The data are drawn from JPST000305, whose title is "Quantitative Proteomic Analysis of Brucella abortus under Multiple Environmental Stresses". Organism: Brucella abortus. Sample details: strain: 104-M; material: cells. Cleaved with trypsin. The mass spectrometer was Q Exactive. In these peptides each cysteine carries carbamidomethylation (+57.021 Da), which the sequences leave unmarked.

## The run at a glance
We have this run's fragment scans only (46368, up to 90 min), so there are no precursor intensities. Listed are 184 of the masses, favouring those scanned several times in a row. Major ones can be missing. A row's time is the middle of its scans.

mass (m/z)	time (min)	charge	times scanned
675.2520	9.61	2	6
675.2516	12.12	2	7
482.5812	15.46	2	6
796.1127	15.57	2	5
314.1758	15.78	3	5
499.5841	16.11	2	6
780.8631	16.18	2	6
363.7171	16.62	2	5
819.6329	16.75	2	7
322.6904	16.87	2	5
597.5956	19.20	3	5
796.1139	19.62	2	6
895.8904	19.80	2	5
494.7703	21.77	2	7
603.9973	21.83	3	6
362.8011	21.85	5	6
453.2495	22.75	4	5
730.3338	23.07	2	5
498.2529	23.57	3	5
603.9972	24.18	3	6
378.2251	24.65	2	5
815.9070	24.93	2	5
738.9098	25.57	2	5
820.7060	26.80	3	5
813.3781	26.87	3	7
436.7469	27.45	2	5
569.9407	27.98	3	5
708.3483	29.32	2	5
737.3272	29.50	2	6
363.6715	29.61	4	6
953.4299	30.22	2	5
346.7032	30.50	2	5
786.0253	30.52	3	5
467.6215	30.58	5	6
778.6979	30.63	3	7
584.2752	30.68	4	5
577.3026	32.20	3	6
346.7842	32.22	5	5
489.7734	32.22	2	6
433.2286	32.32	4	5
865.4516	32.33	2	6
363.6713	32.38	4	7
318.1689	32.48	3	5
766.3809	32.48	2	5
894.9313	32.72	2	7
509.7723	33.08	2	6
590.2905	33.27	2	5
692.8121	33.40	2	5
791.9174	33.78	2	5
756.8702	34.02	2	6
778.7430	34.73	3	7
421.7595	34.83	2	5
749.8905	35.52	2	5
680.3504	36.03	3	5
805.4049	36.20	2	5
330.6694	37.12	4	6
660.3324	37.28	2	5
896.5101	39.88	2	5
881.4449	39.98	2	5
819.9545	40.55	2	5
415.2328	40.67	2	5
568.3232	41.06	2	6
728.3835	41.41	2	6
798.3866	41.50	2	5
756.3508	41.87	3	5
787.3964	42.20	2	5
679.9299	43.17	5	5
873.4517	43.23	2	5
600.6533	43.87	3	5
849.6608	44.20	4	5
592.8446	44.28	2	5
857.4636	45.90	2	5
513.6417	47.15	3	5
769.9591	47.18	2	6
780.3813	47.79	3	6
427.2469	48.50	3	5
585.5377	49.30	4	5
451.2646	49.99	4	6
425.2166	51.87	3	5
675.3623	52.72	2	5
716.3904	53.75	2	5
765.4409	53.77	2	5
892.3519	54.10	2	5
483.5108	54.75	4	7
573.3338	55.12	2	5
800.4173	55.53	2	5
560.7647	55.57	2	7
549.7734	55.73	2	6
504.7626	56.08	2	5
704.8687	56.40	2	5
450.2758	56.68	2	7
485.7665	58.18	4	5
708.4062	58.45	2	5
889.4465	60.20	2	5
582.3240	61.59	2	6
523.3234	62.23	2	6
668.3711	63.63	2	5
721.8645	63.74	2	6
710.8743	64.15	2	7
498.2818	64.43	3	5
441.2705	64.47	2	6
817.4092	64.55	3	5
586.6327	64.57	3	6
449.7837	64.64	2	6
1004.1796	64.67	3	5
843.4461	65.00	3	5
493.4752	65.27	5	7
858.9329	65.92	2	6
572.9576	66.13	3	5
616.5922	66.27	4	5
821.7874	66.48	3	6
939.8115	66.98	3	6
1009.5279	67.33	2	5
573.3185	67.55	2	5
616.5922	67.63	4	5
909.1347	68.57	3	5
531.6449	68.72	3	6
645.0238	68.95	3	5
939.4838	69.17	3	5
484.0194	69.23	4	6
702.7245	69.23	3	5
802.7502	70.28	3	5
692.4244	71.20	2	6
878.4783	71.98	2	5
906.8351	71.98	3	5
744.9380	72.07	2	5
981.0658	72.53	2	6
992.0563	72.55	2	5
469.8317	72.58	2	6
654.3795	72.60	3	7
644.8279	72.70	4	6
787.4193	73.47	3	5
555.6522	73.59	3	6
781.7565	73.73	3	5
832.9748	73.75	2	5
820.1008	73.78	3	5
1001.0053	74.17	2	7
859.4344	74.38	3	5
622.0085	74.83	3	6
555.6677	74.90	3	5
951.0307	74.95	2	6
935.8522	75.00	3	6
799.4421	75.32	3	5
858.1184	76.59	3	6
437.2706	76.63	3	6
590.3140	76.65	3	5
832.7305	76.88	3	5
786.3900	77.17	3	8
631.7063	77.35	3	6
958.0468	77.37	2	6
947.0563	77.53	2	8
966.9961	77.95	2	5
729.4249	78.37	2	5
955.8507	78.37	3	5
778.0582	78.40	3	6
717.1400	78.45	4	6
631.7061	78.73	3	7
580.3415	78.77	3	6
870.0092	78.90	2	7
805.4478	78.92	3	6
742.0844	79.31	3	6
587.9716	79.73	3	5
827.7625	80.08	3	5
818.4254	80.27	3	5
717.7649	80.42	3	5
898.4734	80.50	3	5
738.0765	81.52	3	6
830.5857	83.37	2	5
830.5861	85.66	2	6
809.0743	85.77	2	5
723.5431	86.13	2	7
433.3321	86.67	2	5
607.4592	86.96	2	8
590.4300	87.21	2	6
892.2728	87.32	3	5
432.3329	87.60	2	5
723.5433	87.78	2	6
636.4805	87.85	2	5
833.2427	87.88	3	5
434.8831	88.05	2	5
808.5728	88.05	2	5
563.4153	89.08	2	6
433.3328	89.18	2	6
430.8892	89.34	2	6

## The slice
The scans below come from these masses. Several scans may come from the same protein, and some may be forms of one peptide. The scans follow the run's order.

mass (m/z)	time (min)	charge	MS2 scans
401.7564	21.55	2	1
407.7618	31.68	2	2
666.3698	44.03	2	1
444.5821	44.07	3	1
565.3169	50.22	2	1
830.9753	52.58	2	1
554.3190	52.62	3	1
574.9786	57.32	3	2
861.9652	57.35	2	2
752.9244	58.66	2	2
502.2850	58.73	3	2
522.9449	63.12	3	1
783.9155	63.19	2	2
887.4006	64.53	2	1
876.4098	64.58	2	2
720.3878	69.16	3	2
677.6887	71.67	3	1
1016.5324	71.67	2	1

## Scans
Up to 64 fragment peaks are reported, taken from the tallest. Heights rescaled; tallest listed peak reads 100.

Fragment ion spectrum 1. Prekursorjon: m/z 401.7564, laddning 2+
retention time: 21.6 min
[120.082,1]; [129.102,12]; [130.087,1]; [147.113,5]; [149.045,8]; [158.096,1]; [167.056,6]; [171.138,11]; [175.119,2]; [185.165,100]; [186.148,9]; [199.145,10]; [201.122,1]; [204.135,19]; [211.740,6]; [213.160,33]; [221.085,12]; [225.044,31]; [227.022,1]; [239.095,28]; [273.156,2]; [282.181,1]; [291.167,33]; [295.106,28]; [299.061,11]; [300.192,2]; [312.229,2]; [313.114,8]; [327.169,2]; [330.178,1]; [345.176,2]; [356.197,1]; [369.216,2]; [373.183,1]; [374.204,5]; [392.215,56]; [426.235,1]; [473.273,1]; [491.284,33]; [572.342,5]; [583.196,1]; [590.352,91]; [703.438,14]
Fragment ions:
| m/z | ion |
|---|---|
| 147.113 | y1 +K |
| 204.135 | y2 +G |
| 291.167 | y3 +S |
| 392.215 | y4 +T |
| 491.284 | y5 +V |
| 590.352 | y6 +V |
| 703.438 | y7 +I |
| 213.160 | b2 +VI |
| 312.229 | b3 +V |
| 129.102 | y1-18 |
| 130.087 | y1-17 |
| 273.156 | y3-18 |
| 374.204 | y4-18 |
| 473.273 | y5-18 |
| 572.342 | y6-18 |
| 185.165 | a2 |
| 199.145 | internal-VV |
| 201.122 | internal-VT |
| 282.181 | internal-VVT-18 |
| 300.192 | internal-VVT |
| 345.176 | internal-VTSG |
Potential peptides: {"VIVVTSGK": "very high, 99%"}
Source protein: Septum site-determining protein MinD (minD, Q577D4)

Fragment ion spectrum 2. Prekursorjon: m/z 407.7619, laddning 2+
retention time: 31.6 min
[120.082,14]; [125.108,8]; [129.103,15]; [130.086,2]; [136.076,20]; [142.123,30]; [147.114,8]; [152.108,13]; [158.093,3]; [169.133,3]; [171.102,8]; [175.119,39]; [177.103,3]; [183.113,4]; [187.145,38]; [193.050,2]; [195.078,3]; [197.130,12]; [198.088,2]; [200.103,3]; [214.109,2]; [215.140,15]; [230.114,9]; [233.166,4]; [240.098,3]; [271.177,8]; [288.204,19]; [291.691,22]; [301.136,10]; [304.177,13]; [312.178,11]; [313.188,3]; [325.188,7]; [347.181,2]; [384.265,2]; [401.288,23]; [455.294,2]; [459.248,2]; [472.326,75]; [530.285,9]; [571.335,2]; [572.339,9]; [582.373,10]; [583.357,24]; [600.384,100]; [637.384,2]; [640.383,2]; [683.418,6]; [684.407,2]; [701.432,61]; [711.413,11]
Fragment ions:
| m/z | ion |
|---|---|
| 175.119 | y1 +R |
| 288.204 | y2 +I |
| 401.288 | y3 +L |
| 472.326 | y4 +A |
| 600.384 | y5 +Q |
| 701.432 | y6 +T |
| 215.140 | b2 +LT |
| 158.093 | y1-17 |
| 271.177 | y2-17 |
| 384.265 | y3-17 |
| 455.294 | y4-17 |
| 583.357 | y5-17 |
| 683.418 | y6-18 |
| 684.407 | y6-17 |
| 197.130 | b2-18 |
| 325.188 | b3-18 |
| 187.145 | a2 |
| 200.103 | internal-QA |
| 230.114 | internal-TQ |
| 313.188 | internal-QAL |
Potential peptides: {"LTQALIR": "very high, 99%"}
Source protein: Septum site-determining protein MinD (minD, Q577D4)

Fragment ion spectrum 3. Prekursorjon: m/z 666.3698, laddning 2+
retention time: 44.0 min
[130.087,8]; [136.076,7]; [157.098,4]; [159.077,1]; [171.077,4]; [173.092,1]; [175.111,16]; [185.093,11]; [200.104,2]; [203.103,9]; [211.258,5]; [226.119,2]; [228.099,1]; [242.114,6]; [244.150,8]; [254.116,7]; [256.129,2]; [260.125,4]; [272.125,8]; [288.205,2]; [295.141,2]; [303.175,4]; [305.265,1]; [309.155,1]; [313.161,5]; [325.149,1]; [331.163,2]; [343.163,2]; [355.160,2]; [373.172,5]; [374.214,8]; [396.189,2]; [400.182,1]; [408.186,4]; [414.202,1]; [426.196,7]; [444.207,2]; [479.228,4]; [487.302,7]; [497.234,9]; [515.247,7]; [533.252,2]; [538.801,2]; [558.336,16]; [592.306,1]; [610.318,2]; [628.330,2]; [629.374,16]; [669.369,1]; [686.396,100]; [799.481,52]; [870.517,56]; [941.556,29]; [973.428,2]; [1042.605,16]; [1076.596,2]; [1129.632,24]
Fragment ions:
| m/z | ion |
|---|---|
| 303.175 | y2 +QR |
| 374.214 | y3 +A |
| 487.302 | y4 +L |
| 558.336 | y5 +A |
| 629.374 | y6 +A |
| 686.396 | y7 +G |
| 799.481 | y8 +L |
| 870.517 | y9 +A |
| 941.556 | y10 +A |
| 1042.605 | y11 +T |
| 1129.632 | y12 +S |
| 203.103 | b2 +TT |
| 533.252 | b6 |
| 669.369 | y7-17 |
| 185.093 | b2-18 |
| 272.125 | b3-18 |
| 373.172 | b4-18 |
| 444.207 | b5-18 |
| 515.247 | b6-18 |
| 628.330 | b7-18 |
| 175.111 | a2 |
| 173.092 | internal-TA |
| 200.104 | internal-AQ |
| 242.114 | internal-STA-18 |
| 260.125 | internal-STA |
| 331.163 | internal-STAA |
Potential peptides: {"TTSTAALGAALAQR": "very high, 99%"}
Source protein: Septum site-determining protein MinD (minD, Q577D4)

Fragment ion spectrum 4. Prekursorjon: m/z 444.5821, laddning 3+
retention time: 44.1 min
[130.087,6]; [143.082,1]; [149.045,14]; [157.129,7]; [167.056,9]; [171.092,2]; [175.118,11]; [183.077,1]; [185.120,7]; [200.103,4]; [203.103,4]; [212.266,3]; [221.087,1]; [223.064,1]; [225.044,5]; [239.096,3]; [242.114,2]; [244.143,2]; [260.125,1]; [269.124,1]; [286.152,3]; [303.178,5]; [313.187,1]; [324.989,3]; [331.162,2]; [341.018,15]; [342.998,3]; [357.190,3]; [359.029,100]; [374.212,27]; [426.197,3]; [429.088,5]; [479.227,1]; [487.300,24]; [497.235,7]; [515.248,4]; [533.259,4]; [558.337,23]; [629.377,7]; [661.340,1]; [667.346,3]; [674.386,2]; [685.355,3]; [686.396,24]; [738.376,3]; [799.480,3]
The same neutral mass as scan 3, at another charge and at about the same time. Recurring here: scan 3's b6, y2, y3, y4, y5, y6, y7 and y8.
Fragment ions:
| m/z | ion |
|---|---|
| 175.118 | y1 +R |
| 303.178 | y2 +Q |
| 374.212 | y3 +A |
| 487.300 | y4 +L |
| 558.337 | y5 +A |
| 629.377 | y6 +A |
| 686.396 | y7 +G |
| 799.480 | y8 +L |
| 203.103 | b2 +TT |
| 533.259 | b6 |
| 286.152 | y2-17 |
| 357.190 | y3-17 |
| 515.248 | b6-18 |
| 685.355 | b8-18 |
| 200.103 | internal-GAA |
| 242.114 | internal-STA-18 |
| 260.125 | internal-STA |
| 313.187 | internal-LAQ |
| 331.162 | internal-STAA |
Potential peptides: {"TTSTAALGAALAQR": "very high, 99%"}
Source protein: Septum site-determining protein MinD (minD, Q577D4)

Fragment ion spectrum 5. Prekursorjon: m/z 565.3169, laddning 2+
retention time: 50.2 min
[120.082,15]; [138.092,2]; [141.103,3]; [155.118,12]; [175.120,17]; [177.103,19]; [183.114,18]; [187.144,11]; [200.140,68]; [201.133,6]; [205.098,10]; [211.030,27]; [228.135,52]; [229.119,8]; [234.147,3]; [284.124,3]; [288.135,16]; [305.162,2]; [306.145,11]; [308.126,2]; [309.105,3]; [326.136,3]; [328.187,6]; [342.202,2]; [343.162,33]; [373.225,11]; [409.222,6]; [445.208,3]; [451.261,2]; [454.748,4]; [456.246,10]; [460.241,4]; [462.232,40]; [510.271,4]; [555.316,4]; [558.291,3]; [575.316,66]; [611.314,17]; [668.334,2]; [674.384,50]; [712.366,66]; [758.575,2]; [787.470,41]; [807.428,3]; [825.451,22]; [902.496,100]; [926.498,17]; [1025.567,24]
Fragment ions:
| m/z | ion |
|---|---|
| 175.120 | y1 +R |
| 462.232 | y4 +GTE |
| 575.316 | y5 +I |
| 674.384 | y6 +V |
| 787.470 | y7 +L |
| 902.496 | y8 +D |
| 228.135 | b2 +NL |
| 343.162 | b3 +D |
| 456.246 | b4 +L |
| 555.316 | b5 +V |
| 445.208 | y4-17 |
| 558.291 | y5-17 |
| 326.136 | b3-17 |
| 200.140 | a2 |
| 229.119 | internal-LD |
| 328.187 | internal-DLV |
| 342.202 | internal-LDL |
Potential peptides: {"NLDLVIGTER": "very high, 99%"}
Source protein: Septum site-determining protein MinD (minD, Q577D4)
Apparently also in the isolation window: GFTITTTSFR (2+, m/z 565.80): b2 205.098, b3 306.145, y3 409.222, y4 510.271, y5 611.314, y6 712.366, y7 825.451, y8 926.498

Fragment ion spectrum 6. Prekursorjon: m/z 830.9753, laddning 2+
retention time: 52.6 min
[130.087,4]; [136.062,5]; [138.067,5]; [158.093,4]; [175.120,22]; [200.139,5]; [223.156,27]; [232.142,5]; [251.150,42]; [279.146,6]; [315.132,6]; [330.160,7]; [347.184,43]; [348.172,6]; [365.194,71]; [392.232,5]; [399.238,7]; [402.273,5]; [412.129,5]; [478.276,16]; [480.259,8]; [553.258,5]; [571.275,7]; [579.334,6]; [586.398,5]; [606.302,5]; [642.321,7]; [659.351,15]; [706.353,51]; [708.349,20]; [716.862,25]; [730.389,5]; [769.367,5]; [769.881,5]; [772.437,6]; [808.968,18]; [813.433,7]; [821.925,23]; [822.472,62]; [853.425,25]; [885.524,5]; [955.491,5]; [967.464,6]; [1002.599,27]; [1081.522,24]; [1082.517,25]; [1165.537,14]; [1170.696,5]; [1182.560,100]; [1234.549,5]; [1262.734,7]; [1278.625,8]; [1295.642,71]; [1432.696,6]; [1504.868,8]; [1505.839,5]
Fragment ions:
| m/z | ion |
|---|---|
| 175.120 | y1 +R |
| 659.351 | y6 |
| 772.437 | y7 +L |
| 885.524 | y8 +L |
| 1262.734 | y11 +TLY |
| 399.238 | b3 +RLE |
| 1002.599 | b8 |
| 1170.696 | b10 +PA |
| 158.093 | y1-17 |
| 642.321 | y6-17 |
| 822.472 | prec-17(2+) |
Potential peptides: {"RLETLYLLPASQTR": "high, 90%"}
Source protein: Septum site-determining protein MinD (minD, Q577D4)
Apparently also in the isolation window: NLHLTNNFPEFTGR (2+, m/z 830.42): y2 232.142, b3 365.194, y4 480.259, y6 706.353, y7 853.425, y8 967.464, y10 1182.560, y11 1295.642

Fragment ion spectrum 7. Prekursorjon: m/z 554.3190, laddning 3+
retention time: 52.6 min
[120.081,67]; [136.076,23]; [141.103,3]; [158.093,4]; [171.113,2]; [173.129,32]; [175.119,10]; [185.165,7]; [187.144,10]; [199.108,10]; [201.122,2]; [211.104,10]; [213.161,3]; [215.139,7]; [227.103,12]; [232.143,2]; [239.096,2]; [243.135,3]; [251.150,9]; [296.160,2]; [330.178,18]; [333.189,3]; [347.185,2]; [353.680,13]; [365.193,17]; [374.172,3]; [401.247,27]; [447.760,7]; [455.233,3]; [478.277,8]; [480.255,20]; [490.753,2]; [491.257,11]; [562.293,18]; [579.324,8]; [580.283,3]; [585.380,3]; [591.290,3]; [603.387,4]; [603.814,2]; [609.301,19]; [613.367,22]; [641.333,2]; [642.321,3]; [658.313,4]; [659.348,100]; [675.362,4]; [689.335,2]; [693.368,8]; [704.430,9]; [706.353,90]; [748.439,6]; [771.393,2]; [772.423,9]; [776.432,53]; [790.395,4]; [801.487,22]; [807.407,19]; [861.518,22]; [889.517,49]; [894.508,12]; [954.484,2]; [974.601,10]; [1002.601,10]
The same neutral mass as scan 6, at another charge and at about the same time. Recurring here: that scan's b8, y1 and y6.
Fragment ions:
| m/z | ion |
|---|---|
| 175.119 | y1 +R |
| 491.257 | y4 +SQT |
| 562.293 | y5 +A |
| 659.348 | y6 +P |
| 330.178 | y6(2+) |
| 613.367 | b5 |
| 776.432 | b6 +Y |
| 889.517 | b7 +L |
| 1002.601 | b8 +L |
| 158.093 | y1-17 |
| 641.333 | y6-18 |
| 642.321 | y6-17 |
| 748.439 | a6 |
| 861.518 | a7 |
| 974.601 | a8 |
| 136.076 | immonium Y |
Potential peptides: {"RLETLYLLPASQTR": "very high, 99%"}
Source protein: Septum site-determining protein MinD (minD, Q577D4)
Apparently also in the isolation window: NLHLTNNFPEFTGR (3+, m/z 553.95): y2 232.143, y3 333.189, b3 365.193, b4 478.277, y4 480.255, b5 579.324, y5 609.301, b6 693.368, y6 706.353, b7 807.407, b8 954.484

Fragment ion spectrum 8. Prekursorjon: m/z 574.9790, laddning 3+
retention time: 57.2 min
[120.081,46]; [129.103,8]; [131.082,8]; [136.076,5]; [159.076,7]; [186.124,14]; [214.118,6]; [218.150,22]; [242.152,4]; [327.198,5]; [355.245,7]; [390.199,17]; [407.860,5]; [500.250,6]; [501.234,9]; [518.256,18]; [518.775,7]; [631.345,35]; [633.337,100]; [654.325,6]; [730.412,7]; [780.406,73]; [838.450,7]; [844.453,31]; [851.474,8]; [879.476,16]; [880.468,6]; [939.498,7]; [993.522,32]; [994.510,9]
Fragment ions:
| m/z | ion |
|---|---|
| 218.150 | y2 +AK |
| 390.199 | y4 +GD |
| 518.256 | y5 +Q |
| 631.345 | y6 +I |
| 730.412 | y7 +V |
| 844.453 | y8 +N |
| 355.245 | b3 +RVV |
| 633.337 | b5 +YD |
| 780.406 | b6 +F |
| 879.476 | b7 +V |
| 993.522 | b8 +N |
| 129.103 | y1-18 |
| 500.250 | y5-18 |
| 501.234 | y5-17 |
| 851.474 | a7 |
| 186.124 | internal-VN-28 |
| 214.118 | internal-VN |
| 242.152 | internal-IQ |
| 120.081 | immonium F |
| 136.076 | immonium Y |
Potential peptides: {"RVVYDFVNVIQGDAK": "very high, 99%"}
Source protein: Septum site-determining protein MinD (minD, Q577D4)

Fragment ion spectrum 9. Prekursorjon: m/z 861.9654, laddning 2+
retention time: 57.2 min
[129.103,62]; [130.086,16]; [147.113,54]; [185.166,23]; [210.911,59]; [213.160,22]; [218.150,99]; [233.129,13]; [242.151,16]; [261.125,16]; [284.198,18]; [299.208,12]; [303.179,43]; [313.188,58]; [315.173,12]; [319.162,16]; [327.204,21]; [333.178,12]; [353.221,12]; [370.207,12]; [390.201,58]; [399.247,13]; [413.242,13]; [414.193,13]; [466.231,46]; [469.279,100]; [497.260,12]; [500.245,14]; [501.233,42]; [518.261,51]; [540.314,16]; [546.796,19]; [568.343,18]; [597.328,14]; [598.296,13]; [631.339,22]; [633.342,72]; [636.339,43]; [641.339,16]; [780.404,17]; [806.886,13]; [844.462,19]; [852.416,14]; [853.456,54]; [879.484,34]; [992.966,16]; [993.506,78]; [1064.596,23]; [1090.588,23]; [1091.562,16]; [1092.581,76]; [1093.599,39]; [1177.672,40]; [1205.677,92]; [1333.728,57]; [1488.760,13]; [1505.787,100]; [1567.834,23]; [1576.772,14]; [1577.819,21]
The same neutral mass as scan 8, in a different charge state and at about the same time. Shared peaks include scan 8's b6, b7, b8, y2, y4, y5, y6 and y8.
Fragment ions:
| m/z | ion |
|---|---|
| 147.113 | y1 +K |
| 218.150 | y2 +A |
| 333.178 | y3 +D |
| 390.201 | y4 +G |
| 518.261 | y5 +Q |
| 631.339 | y6 +I |
| 844.462 | y8 +NV |
| 1090.588 | y10 +FV |
| 633.342 | b5 |
| 780.404 | b6 +F |
| 879.484 | b7 +V |
| 993.506 | b8 +N |
| 497.260 | b8(2+) |
| 1092.581 | b9 +V |
| 546.796 | b9(2+) |
| 1205.677 | b10 +I |
| 1333.728 | b11 +Q |
| 1505.787 | b13 +GD |
| 129.103 | y1-18 |
| 130.086 | y1-17 |
| 500.245 | y5-18 |
| 501.233 | y5-17 |
| 1488.760 | b13-17 |
| 1064.596 | a9 |
| 1177.672 | a10 |
| 853.456 | prec-17(2+) |
| 185.166 | internal-VI-28 |
| 213.160 | internal-VI |
| 242.151 | internal-IQ |
| 313.188 | internal-VNV |
| 327.204 | internal-NVI |
Potential peptides: {"RVVYDFVNVIQGDAK": "very high, 99%"}
Source protein: Septum site-determining protein MinD (minD, Q577D4)

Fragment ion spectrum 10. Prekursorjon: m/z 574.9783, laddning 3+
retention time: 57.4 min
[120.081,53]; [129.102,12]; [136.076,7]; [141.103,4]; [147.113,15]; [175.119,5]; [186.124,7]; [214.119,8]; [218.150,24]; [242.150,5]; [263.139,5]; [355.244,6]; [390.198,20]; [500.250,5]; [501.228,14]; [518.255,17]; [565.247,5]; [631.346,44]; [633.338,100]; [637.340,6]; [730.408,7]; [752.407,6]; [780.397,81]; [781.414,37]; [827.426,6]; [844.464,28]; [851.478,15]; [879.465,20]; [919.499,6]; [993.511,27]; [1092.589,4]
Same precursor as scan 8 and at about the same time. Shared peaks include that scan's b7, b8, y2, y4, y5, y6, y7 and y8.
Fragment ions:
| m/z | ion |
|---|---|
| 147.113 | y1 +K |
| 218.150 | y2 +A |
| 390.198 | y4 +GD |
| 518.255 | y5 +Q |
| 631.346 | y6 +I |
| 730.408 | y7 +V |
| 844.464 | y8 +N |
| 355.244 | b3 +RVV |
| 633.338 | b5 +YD |
| 780.397 | b6 +F |
| 879.465 | b7 +V |
| 993.511 | b8 +N |
| 1092.589 | b9 +V |
| 129.102 | y1-18 |
| 500.250 | y5-18 |
| 501.228 | y5-17 |
| 827.426 | y8-17 |
| 752.407 | a6 |
| 851.478 | a7 |
| 186.124 | internal-VN-28 |
| 214.119 | internal-VN |
| 242.150 | internal-IQ |
| 263.139 | internal-VY |
| 120.081 | immonium F |
| 136.076 | immonium Y |
Potential peptides: {"RVVYDFVNVIQGDAK": "very high, 99%"}
Source protein: Septum site-determining protein MinD (minD, Q577D4)

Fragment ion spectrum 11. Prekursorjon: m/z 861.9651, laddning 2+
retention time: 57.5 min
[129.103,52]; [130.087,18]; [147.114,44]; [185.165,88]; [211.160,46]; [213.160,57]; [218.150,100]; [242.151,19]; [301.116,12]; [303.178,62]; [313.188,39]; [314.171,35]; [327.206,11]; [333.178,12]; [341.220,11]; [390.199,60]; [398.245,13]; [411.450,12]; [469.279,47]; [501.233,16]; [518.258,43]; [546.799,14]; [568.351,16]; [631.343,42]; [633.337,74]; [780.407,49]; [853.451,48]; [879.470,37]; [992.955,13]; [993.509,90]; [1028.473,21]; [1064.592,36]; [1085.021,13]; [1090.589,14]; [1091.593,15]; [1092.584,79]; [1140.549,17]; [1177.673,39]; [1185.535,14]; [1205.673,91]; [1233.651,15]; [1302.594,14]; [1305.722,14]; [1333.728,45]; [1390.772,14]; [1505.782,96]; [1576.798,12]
Same neutral mass as scan 8, at another charge and at about the same time. Recurring here: that scan's b5, b6, b7, b8, y2, y4, y5 and y6.
Fragment ions:
| m/z | ion |
|---|---|
| 147.114 | y1 +K |
| 218.150 | y2 +A |
| 333.178 | y3 +D |
| 390.199 | y4 +G |
| 518.258 | y5 +Q |
| 631.343 | y6 +I |
| 1090.589 | y10 |
| 633.337 | b5 |
| 780.407 | b6 +F |
| 879.470 | b7 +V |
| 993.509 | b8 +N |
| 1092.584 | b9 +V |
| 546.799 | b9(2+) |
| 1205.673 | b10 +I |
| 1333.728 | b11 +Q |
| 1505.782 | b13 +GD |
| 1576.798 | b14 +A |
| 129.103 | y1-18 |
| 130.087 | y1-17 |
| 501.233 | y5-17 |
| 1064.592 | a9 |
| 1177.673 | a10 |
| 853.451 | prec-17(2+) |
| 185.165 | internal-VI-28 |
| 213.160 | internal-VI |
| 242.151 | internal-IQ |
| 301.116 | internal-QGD |
| 313.188 | internal-VNV |
| 327.206 | internal-NVI |
| 341.220 | internal-VIQ |
| 1091.593 | y10 13C |
Potential peptides: {"RVVYDFVNVIQGDAK": "very high, 99%"}
Source protein: Septum site-determining protein MinD (minD, Q577D4)

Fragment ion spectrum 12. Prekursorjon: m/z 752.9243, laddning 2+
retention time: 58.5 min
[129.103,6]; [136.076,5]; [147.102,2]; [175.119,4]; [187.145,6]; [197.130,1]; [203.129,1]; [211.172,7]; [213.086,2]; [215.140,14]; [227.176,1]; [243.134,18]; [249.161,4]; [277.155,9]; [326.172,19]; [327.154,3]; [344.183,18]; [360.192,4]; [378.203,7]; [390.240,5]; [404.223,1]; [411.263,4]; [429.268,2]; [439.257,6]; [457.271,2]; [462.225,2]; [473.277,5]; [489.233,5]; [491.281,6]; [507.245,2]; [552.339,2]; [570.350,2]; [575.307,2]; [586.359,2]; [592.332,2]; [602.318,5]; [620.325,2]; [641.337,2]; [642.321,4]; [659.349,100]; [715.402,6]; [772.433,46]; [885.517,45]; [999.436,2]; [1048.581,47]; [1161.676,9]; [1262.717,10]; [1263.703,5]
Compared with scan 7, this peptide measures about 156.10 Da lighter. Recurring here: scan 7's y1 and y6. Shifted by that mass: that scan's b5 to 457.271 (b4 here), b6 to 620.325 (b5 here).
Fragment ions:
| m/z | ion |
|---|---|
| 175.119 | y1 +R |
| 404.223 | y3 +QT |
| 659.349 | y6 +PAS |
| 772.433 | y7 +L |
| 885.517 | y8 +L |
| 1048.581 | y9 +Y |
| 1161.676 | y10 +L |
| 1262.717 | y11 +T |
| 243.134 | b2 +LE |
| 344.183 | b3 +T |
| 457.271 | b4 +L |
| 620.325 | b5 +Y |
| 641.337 | y6-18 |
| 642.321 | y6-17 |
| 378.203 | y7-17(2+) |
| 326.172 | b3-18 |
| 439.257 | b4-18 |
| 602.318 | b5-18 |
| 715.402 | b6-18 |
| 215.140 | a2 |
| 429.268 | a4 |
| 592.332 | a5 |
| 227.176 | internal-LL |
| 249.161 | internal-LY-28 |
| 277.155 | internal-LY |
| 390.240 | internal-LYL |
| 507.245 | internal-ETLY |
| 136.076 | immonium Y |
Potential peptides: {"LETLYLLPASQTR": "very high, 99%"}
Source protein: Septum site-determining protein MinD (minD, Q577D4)

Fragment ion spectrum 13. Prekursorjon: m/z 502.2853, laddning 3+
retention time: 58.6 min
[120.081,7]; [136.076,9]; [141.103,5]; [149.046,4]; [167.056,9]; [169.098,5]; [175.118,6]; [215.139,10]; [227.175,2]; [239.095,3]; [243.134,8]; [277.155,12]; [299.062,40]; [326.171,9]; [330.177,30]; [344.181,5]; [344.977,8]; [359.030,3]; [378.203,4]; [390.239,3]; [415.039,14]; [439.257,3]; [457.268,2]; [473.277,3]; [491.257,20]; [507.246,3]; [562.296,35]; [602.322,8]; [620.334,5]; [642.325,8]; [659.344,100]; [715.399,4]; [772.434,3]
The same neutral mass as scan 12, at another charge and at about the same time. Shared peaks include scan 12's b2, b3, b4, b5, y1, y6 and y7.
Fragment ions:
| m/z | ion |
|---|---|
| 175.118 | y1 +R |
| 491.257 | y4 +SQT |
| 562.296 | y5 +A |
| 659.344 | y6 +P |
| 330.177 | y6(2+) |
| 772.434 | y7 +L |
| 243.134 | b2 +LE |
| 344.181 | b3 +T |
| 457.268 | b4 +L |
| 620.334 | b5 +Y |
| 642.325 | y6-17 |
| 378.203 | y7-17(2+) |
| 326.171 | b3-18 |
| 439.257 | b4-18 |
| 602.322 | b5-18 |
| 715.399 | b6-18 |
| 215.139 | a2 |
| 141.103 | internal-PA-28 |
| 169.098 | internal-PA |
| 227.175 | internal-LL |
| 277.155 | internal-LY |
| 390.239 | internal-LYL |
| 507.246 | internal-ETLY |
| 136.076 | immonium Y |
Potential peptides: {"LETLYLLPASQTR": "very high, 99%"}
Source protein: Septum site-determining protein MinD (minD, Q577D4)

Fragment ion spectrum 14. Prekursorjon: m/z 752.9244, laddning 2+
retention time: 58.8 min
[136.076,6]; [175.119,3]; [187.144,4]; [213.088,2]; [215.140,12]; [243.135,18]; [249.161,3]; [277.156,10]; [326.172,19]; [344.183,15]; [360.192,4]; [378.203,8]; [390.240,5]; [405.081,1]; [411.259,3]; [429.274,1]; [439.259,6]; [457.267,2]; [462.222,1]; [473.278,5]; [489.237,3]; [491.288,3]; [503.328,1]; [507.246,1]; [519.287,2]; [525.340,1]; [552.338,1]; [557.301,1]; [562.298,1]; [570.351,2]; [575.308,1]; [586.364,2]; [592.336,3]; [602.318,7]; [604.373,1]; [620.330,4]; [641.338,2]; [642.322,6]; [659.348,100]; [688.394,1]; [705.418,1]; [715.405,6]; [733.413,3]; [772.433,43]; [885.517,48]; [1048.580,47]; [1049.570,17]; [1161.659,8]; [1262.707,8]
The same neutral mass as scan 13, in a different charge state and at about the same time. Recurring here: scan 13's b2, b3, b4, b5, y1, y5, y6 and y7.
Fragment ions:
| m/z | ion |
|---|---|
| 175.119 | y1 +R |
| 562.298 | y5 |
| 659.348 | y6 +P |
| 772.433 | y7 +L |
| 885.517 | y8 +L |
| 1048.580 | y9 +Y |
| 1161.659 | y10 +L |
| 1262.707 | y11 +T |
| 243.135 | b2 +LE |
| 344.183 | b3 +T |
| 457.267 | b4 +L |
| 620.330 | b5 +Y |
| 733.413 | b6 +L |
| 641.338 | y6-18 |
| 642.322 | y6-17 |
| 378.203 | y7-17(2+) |
| 326.172 | b3-18 |
| 439.259 | b4-18 |
| 602.318 | b5-18 |
| 715.405 | b6-18 |
| 215.140 | a2 |
| 429.274 | a4 |
| 592.336 | a5 |
| 705.418 | a6 |
| 249.161 | internal-LY-28 |
| 277.156 | internal-LY |
| 390.240 | internal-LYL |
| 491.288 | internal-TLYL |
| 507.246 | internal-ETLY |
| 136.076 | immonium Y |
Potential peptides: {"LETLYLLPASQTR": "very high, 99%"}
Source protein: Septum site-determining protein MinD (minD, Q577D4)

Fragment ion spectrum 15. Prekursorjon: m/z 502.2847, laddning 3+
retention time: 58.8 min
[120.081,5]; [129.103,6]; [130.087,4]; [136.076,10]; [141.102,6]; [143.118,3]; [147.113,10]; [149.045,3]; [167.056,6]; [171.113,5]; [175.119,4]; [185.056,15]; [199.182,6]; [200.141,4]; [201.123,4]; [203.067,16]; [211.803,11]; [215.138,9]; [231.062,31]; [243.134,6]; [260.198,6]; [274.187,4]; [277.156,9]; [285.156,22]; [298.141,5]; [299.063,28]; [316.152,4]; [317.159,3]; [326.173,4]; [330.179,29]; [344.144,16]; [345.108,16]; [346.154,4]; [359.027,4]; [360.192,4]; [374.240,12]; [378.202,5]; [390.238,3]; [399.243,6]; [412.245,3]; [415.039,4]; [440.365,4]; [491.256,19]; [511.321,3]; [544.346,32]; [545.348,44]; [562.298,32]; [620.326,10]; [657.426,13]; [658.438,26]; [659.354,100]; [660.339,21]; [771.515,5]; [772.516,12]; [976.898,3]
The same neutral mass as scan 12, in a different charge state and at about the same time. Shared peaks include that scan's b2, b5, y1 and y6.
Fragment ions:
| m/z | ion |
|---|---|
| 175.119 | y1 +R |
| 491.256 | y4 +SQT |
| 562.298 | y5 +A |
| 659.354 | y6 +P |
| 330.179 | y6(2+) |
| 243.134 | b2 +LE |
| 620.326 | b5 +TLY |
| 378.202 | y7-17(2+) |
| 326.173 | b3-18 |
| 215.138 | a2 |
| 390.238 | internal-LYL |
| 136.076 | immonium Y |
Potential peptides: {"LETLYLLPASQTR": "very high, 99%"}
Source protein: Septum site-determining protein MinD (minD, Q577D4)
Apparently also in the isolation window: DDLLGINLK (2+, m/z 500.79): y1 147.113, b2 231.062, y2 260.198, b3 344.144, y3 374.240, y5 544.346, y6 657.426

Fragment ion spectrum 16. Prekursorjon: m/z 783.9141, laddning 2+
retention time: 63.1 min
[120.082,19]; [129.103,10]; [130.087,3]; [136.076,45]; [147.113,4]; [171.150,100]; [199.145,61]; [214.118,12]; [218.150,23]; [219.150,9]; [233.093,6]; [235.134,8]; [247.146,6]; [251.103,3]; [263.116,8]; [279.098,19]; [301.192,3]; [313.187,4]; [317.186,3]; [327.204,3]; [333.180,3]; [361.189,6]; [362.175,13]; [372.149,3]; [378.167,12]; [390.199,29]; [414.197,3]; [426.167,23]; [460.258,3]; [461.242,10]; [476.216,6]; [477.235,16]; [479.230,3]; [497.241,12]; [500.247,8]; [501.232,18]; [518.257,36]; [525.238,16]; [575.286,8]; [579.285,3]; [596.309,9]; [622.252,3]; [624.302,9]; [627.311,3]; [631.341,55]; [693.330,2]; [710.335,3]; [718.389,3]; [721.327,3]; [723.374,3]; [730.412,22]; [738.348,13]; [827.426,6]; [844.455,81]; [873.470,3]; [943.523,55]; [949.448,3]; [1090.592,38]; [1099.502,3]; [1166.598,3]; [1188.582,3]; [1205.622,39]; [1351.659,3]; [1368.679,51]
Against scan 10, the neutral mass is about 156.10 Da lighter. The peaks in common include that scan's y1, y2, y4, y5, y6, y7 and y8. Moved by the same mass: that scan's b3 to 199.145 (b2 here), b5 to 477.235 (b4 here), b6 to 624.302 (b5 here), b7 to 723.374 (b6 here).
Fragment ions:
| m/z | ion |
|---|---|
| 147.113 | y1 +K |
| 218.150 | y2 +A |
| 333.180 | y3 +D |
| 390.199 | y4 +G |
| 518.257 | y5 +Q |
| 631.341 | y6 +I |
| 730.412 | y7 +V |
| 844.455 | y8 +N |
| 943.523 | y9 +V |
| 1090.592 | y10 +F |
| 1205.622 | y11 +D |
| 1368.679 | y12 +Y |
| 199.145 | b2 +VV |
| 477.235 | b4 +YD |
| 624.302 | b5 +F |
| 723.374 | b6 +V |
| 129.103 | y1-18 |
| 130.087 | y1-17 |
| 500.247 | y5-18 |
| 501.232 | y5-17 |
| 827.426 | y8-17 |
| 1188.582 | y11-17 |
| 1351.659 | y12-17 |
| 171.150 | a2 |
| 596.309 | a5 |
| 214.118 | internal-VN |
| 219.150 | internal-FV-28 |
| 247.146 | internal-FV |
| 251.103 | internal-YD-28 |
| 279.098 | internal-YD |
| 313.187 | internal-VNV |
| 327.204 | internal-NVI |
| 361.189 | internal-FVN |
| 372.149 | internal-QGDA |
| 378.167 | internal-VYD |
| 414.197 | internal-IQGD |
| 426.167 | internal-YDF |
| 460.258 | internal-FVNV |
| 476.216 | internal-DFVN |
| 525.238 | internal-VYDF |
| 120.082 | immonium F |
| 136.076 | immonium Y |
Potential peptides: {"VVYDFVNVIQGDAK": "very high, 99%"}
Source protein: Septum site-determining protein MinD (minD, Q577D4)

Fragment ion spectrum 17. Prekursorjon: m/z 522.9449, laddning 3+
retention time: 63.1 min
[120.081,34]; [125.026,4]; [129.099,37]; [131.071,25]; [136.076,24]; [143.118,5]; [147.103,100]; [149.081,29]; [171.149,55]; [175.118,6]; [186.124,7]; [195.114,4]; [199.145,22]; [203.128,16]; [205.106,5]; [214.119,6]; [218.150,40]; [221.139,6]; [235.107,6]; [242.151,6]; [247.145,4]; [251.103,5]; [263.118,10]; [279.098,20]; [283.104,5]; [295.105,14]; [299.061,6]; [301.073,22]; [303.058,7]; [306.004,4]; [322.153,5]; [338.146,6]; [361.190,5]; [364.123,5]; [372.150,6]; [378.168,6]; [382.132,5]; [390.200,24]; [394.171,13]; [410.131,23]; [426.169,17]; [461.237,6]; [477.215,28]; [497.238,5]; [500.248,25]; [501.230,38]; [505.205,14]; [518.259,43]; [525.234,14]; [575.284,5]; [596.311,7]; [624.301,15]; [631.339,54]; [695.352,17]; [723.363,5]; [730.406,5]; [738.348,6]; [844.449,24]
Same neutral mass as scan 16, in a different charge state and at about the same time. The peaks in common include scan 16's b5, b6, y2, y4, y5, y6, y7 and y8.
Fragment ions:
| m/z | ion |
|---|---|
| 218.150 | y2 +AK |
| 390.200 | y4 +GD |
| 518.259 | y5 +Q |
| 631.339 | y6 +I |
| 730.406 | y7 +V |
| 844.449 | y8 +N |
| 199.145 | b2 +VV |
| 624.301 | b5 +YDF |
| 723.363 | b6 +V |
| 500.248 | y5-18 |
| 501.230 | y5-17 |
| 171.149 | a2 |
| 596.311 | a5 |
| 186.124 | internal-VN-28 |
| 214.119 | internal-VN |
| 242.151 | internal-IQ |
| 247.145 | internal-FV |
| 251.103 | internal-YD-28 |
| 279.098 | internal-YD |
| 372.150 | internal-QGDA |
| 525.234 | internal-VYDF |
| 120.081 | immonium F |
| 136.076 | immonium Y |
Potential peptides: {"VVYDFVNVIQGDAK": "very high, 99%"}
Source protein: Septum site-determining protein MinD (minD, Q577D4)

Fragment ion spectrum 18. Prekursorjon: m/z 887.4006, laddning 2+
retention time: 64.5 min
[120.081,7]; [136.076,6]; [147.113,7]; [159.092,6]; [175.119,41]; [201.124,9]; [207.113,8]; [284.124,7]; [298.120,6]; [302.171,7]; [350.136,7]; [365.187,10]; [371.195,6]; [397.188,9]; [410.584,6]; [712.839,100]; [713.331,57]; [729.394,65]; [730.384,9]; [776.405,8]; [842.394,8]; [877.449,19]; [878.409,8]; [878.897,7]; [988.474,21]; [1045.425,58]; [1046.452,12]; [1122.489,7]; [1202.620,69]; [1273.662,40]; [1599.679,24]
Fragment ions: no assignments
Potential peptides: unidentified

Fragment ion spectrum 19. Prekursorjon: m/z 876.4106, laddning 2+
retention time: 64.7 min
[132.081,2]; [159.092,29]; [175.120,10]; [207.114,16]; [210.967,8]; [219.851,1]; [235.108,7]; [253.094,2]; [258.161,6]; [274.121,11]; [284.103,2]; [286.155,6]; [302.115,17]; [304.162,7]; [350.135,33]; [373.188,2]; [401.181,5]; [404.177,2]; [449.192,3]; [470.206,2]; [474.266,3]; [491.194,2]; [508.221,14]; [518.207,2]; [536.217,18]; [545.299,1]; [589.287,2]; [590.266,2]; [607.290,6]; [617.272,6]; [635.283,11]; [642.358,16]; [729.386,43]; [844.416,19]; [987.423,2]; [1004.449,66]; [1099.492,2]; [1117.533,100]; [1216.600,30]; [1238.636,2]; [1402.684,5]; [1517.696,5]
Fragment ions:
| m/z | ion |
|---|---|
| 175.120 | y1 +R |
| 304.162 | y2 +E |
| 474.266 | y4 +GI |
| 642.358 | y6 +PA |
| 729.386 | y7 +S |
| 844.416 | y8 +D |
| 1004.449 | y9 +C |
| 1117.533 | y10 +I |
| 1216.600 | y11 +V |
| 1402.684 | y12 +W |
| 1517.696 | y13 +D |
| 235.108 | b2 +SF |
| 350.135 | b3 +D |
| 536.217 | b4 +W |
| 635.283 | b5 +V |
| 286.155 | y2-18 |
| 987.423 | y9-17 |
| 518.207 | b4-18 |
| 617.272 | b5-18 |
| 207.114 | a2 |
| 508.221 | a4 |
| 607.290 | a5 |
| 274.121 | internal-IC |
| 302.115 | internal-DW |
| 373.188 | internal-VIC |
| 401.181 | internal-DWV |
| 159.092 | immonium W |
Potential peptides: {"SFDWVICDSPAGIER": "very high, 99%"}
Source protein: Septum site-determining protein MinD (minD, Q577D4)

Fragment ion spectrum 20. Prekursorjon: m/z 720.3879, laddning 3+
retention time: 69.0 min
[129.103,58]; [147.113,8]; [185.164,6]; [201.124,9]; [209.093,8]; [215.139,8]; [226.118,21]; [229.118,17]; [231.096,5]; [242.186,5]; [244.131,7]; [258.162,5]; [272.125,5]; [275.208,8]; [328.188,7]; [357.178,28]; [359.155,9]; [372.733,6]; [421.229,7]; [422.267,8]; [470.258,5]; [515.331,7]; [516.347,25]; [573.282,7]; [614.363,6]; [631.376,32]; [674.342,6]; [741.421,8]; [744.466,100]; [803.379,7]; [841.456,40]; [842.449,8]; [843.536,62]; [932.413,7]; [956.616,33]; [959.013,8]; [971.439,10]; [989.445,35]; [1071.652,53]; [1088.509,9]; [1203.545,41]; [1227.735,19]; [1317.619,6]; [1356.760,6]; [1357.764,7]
Fragment ions:
| m/z | ion |
|---|---|
| 147.113 | y1 +K |
| 275.208 | y2 +K |
| 516.347 | y4 +QL |
| 631.376 | y5 +D |
| 744.466 | y6 +I |
| 372.733 | y6(2+) |
| 843.536 | y7 +V |
| 422.267 | y7(2+) |
| 956.616 | y8 +L |
| 1071.652 | y9 +D |
| 1227.735 | y11 +GV |
| 614.363 | y11(2+) |
| 1356.760 | y12 +E |
| 244.131 | b2 +DK |
| 359.155 | b3 +D |
| 573.282 | b5 +TL |
| 674.342 | b6 +T |
| 803.379 | b7 +E |
| 932.413 | b8 +E |
| 989.445 | b9 +G |
| 1088.509 | b10 +V |
| 1203.545 | b11 +D |
| 129.103 | y1-18 |
| 841.456 | y15-18(2+) |
| 226.118 | b2-18 |
| 971.439 | b9-18 |
| 201.124 | internal-DL-28 |
| 215.139 | internal-TL |
| 229.118 | internal-DL |
| 231.096 | internal-TE |
| 242.186 | internal-LK |
| 272.125 | internal-GVD |
| 328.188 | internal-VDL |
| 357.178 | internal-IDQ |
| 470.258 | internal-IDQL |
| 1357.764 | y12 13C |
Potential peptides: {"DKDTLTEEGVDLVIDQLKK": "very high, 99%"}
Source protein: Septum site-determining protein MinD (minD, Q577D4)

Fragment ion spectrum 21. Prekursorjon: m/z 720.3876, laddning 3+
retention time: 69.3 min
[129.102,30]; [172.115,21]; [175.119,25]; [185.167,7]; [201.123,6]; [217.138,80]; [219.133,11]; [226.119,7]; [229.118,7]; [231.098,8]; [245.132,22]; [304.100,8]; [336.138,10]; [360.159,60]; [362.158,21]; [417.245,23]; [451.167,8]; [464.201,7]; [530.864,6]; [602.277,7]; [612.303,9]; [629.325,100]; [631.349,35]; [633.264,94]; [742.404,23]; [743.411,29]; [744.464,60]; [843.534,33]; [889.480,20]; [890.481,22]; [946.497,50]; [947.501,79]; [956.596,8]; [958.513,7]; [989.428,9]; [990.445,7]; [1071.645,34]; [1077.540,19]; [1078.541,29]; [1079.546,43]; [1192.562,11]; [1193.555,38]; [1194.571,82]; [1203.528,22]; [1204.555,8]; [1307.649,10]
Same precursor as scan 20 and at about the same time. Shared peaks include scan 20's b9, b11, y6, y7, y8 and y9.
Fragment ions:
| m/z | ion |
|---|---|
| 744.464 | y6 |
| 843.534 | y7 +V |
| 956.596 | y8 +L |
| 1071.645 | y9 +D |
| 743.411 | y13(2+) |
| 958.513 | y17(2+) |
| 989.428 | b9 |
| 1203.528 | b11 +VD |
| 602.277 | b11(2+) |
| 129.102 | y1-18 |
| 226.119 | b2-18 |
Potential peptides: {"DKDTLTEEGVDLVIDQLKK": "high, 90%"}
Source protein: Septum site-determining protein MinD (minD, Q577D4)
Apparently also in the isolation window: MLDMGFIPDIER (2+, m/z 718.85): y1 175.119, b2 245.132, b3 360.159, y3 417.245, y5 629.325, y6 742.404, y7 889.480, y8 946.497, y9 1077.540, y10 1192.562

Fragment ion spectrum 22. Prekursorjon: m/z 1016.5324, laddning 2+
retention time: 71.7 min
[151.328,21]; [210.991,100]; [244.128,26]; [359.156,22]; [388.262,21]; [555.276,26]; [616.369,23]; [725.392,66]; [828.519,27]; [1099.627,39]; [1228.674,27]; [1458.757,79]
Fragment ions:
| m/z | ion |
|---|---|
| 388.262 | y3 +QLK |
| 616.369 | y5 +ID |
| 828.519 | y7 +LV |
| 1099.627 | y10 +GVD |
| 1228.674 | y11 +E |
| 1458.757 | y13 +TE |
| 244.128 | b2 +DK |
| 359.156 | b3 +D |
| 555.276 | b5-18 |
Potential peptides: {"DKDTLTEEGVDLVIDQLK as its M+1 isotope": "high, 90%"}
Source protein: Septum site-determining protein MinD (minD, Q577D4)

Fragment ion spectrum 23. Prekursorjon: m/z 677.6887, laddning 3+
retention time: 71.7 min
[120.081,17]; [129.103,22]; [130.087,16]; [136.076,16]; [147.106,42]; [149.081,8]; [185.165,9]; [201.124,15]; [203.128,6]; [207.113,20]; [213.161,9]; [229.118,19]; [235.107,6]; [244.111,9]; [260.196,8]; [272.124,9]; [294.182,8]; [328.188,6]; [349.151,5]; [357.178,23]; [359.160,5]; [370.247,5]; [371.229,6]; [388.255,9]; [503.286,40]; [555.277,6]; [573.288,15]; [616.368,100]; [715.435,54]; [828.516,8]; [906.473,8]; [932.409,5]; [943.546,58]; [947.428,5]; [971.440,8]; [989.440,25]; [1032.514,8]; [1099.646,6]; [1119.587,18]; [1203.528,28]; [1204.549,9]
Relative to scan 21, the neutral mass is about 128.10 Da lighter. Shared peaks include scan 21's b9 and b11. Moved by the same mass: that scan's y6 to 616.368 (y5 here), y7 to 715.435 (y6 here), y8 to 828.516 (y7 here), y9 to 943.546 (y8 here).
Fragment ions:
| m/z | ion |
|---|---|
| 260.196 | y2 +LK |
| 388.255 | y3 +Q |
| 503.286 | y4 +D |
| 616.368 | y5 +I |
| 715.435 | y6 +V |
| 828.516 | y7 +L |
| 943.546 | y8 +D |
| 1099.646 | y10 +GV |
| 359.160 | b3 +DKD |
| 573.288 | b5 +TL |
| 932.409 | b8 +TEE |
| 989.440 | b9 +G |
| 1203.528 | b11 +VD |
| 129.103 | y1-18 |
| 130.087 | y1-17 |
| 370.247 | y3-18 |
| 371.229 | y3-17 |
| 555.277 | b5-18 |
| 971.440 | b9-18 |
| 185.165 | internal-LV-28 |
| 201.124 | internal-DL-28 |
| 213.161 | internal-LV |
| 229.118 | internal-DL |
| 272.124 | internal-GVD |
| 328.188 | internal-VDL |
| 357.178 | internal-IDQ |
Potential peptides: {"DKDTLTEEGVDLVIDQLK": "very high, 99%"}
Source protein: Septum site-determining protein MinD (minD, Q577D4)

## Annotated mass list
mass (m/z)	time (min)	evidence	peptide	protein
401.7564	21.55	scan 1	VIVVTSGK	minD
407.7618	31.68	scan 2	LTQALIR	minD
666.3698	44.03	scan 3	TTSTAALGAALAQR	minD
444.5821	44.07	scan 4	TTSTAALGAALAQR	minD
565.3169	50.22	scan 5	NLDLVIGTER	minD
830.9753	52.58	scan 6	RLETLYLLPASQTR	minD
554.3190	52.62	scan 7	RLETLYLLPASQTR	minD
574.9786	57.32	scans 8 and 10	RVVYDFVNVIQGDAK	minD
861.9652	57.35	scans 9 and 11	RVVYDFVNVIQGDAK	minD
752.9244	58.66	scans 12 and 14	LETLYLLPASQTR	minD
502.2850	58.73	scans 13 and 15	LETLYLLPASQTR	minD
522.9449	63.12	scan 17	VVYDFVNVIQGDAK	minD
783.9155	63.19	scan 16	VVYDFVNVIQGDAK	minD
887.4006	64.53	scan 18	unlabelled	-
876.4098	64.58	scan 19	SFDWVICDSPAGIER	minD
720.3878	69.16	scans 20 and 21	DKDTLTEEGVDLVIDQLKK	minD
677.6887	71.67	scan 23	DKDTLTEEGVDLVIDQLK	minD
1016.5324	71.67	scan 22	DKDTLTEEGVDLVIDQLK as its M+1 isotope	minD

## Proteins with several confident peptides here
- Scans 1, 2, 3, 4, 5, 6, 7, 8, 9, 10, 11, 12, 13, 14, 15, 16, 17, 19, 20, 21, 22 and 23: 11 peptides of Septum site-determining protein MinD (minD, Q577D4). These scans cover residues 4-11, 17-30, 45-76 and 79-126 of its 271 residues.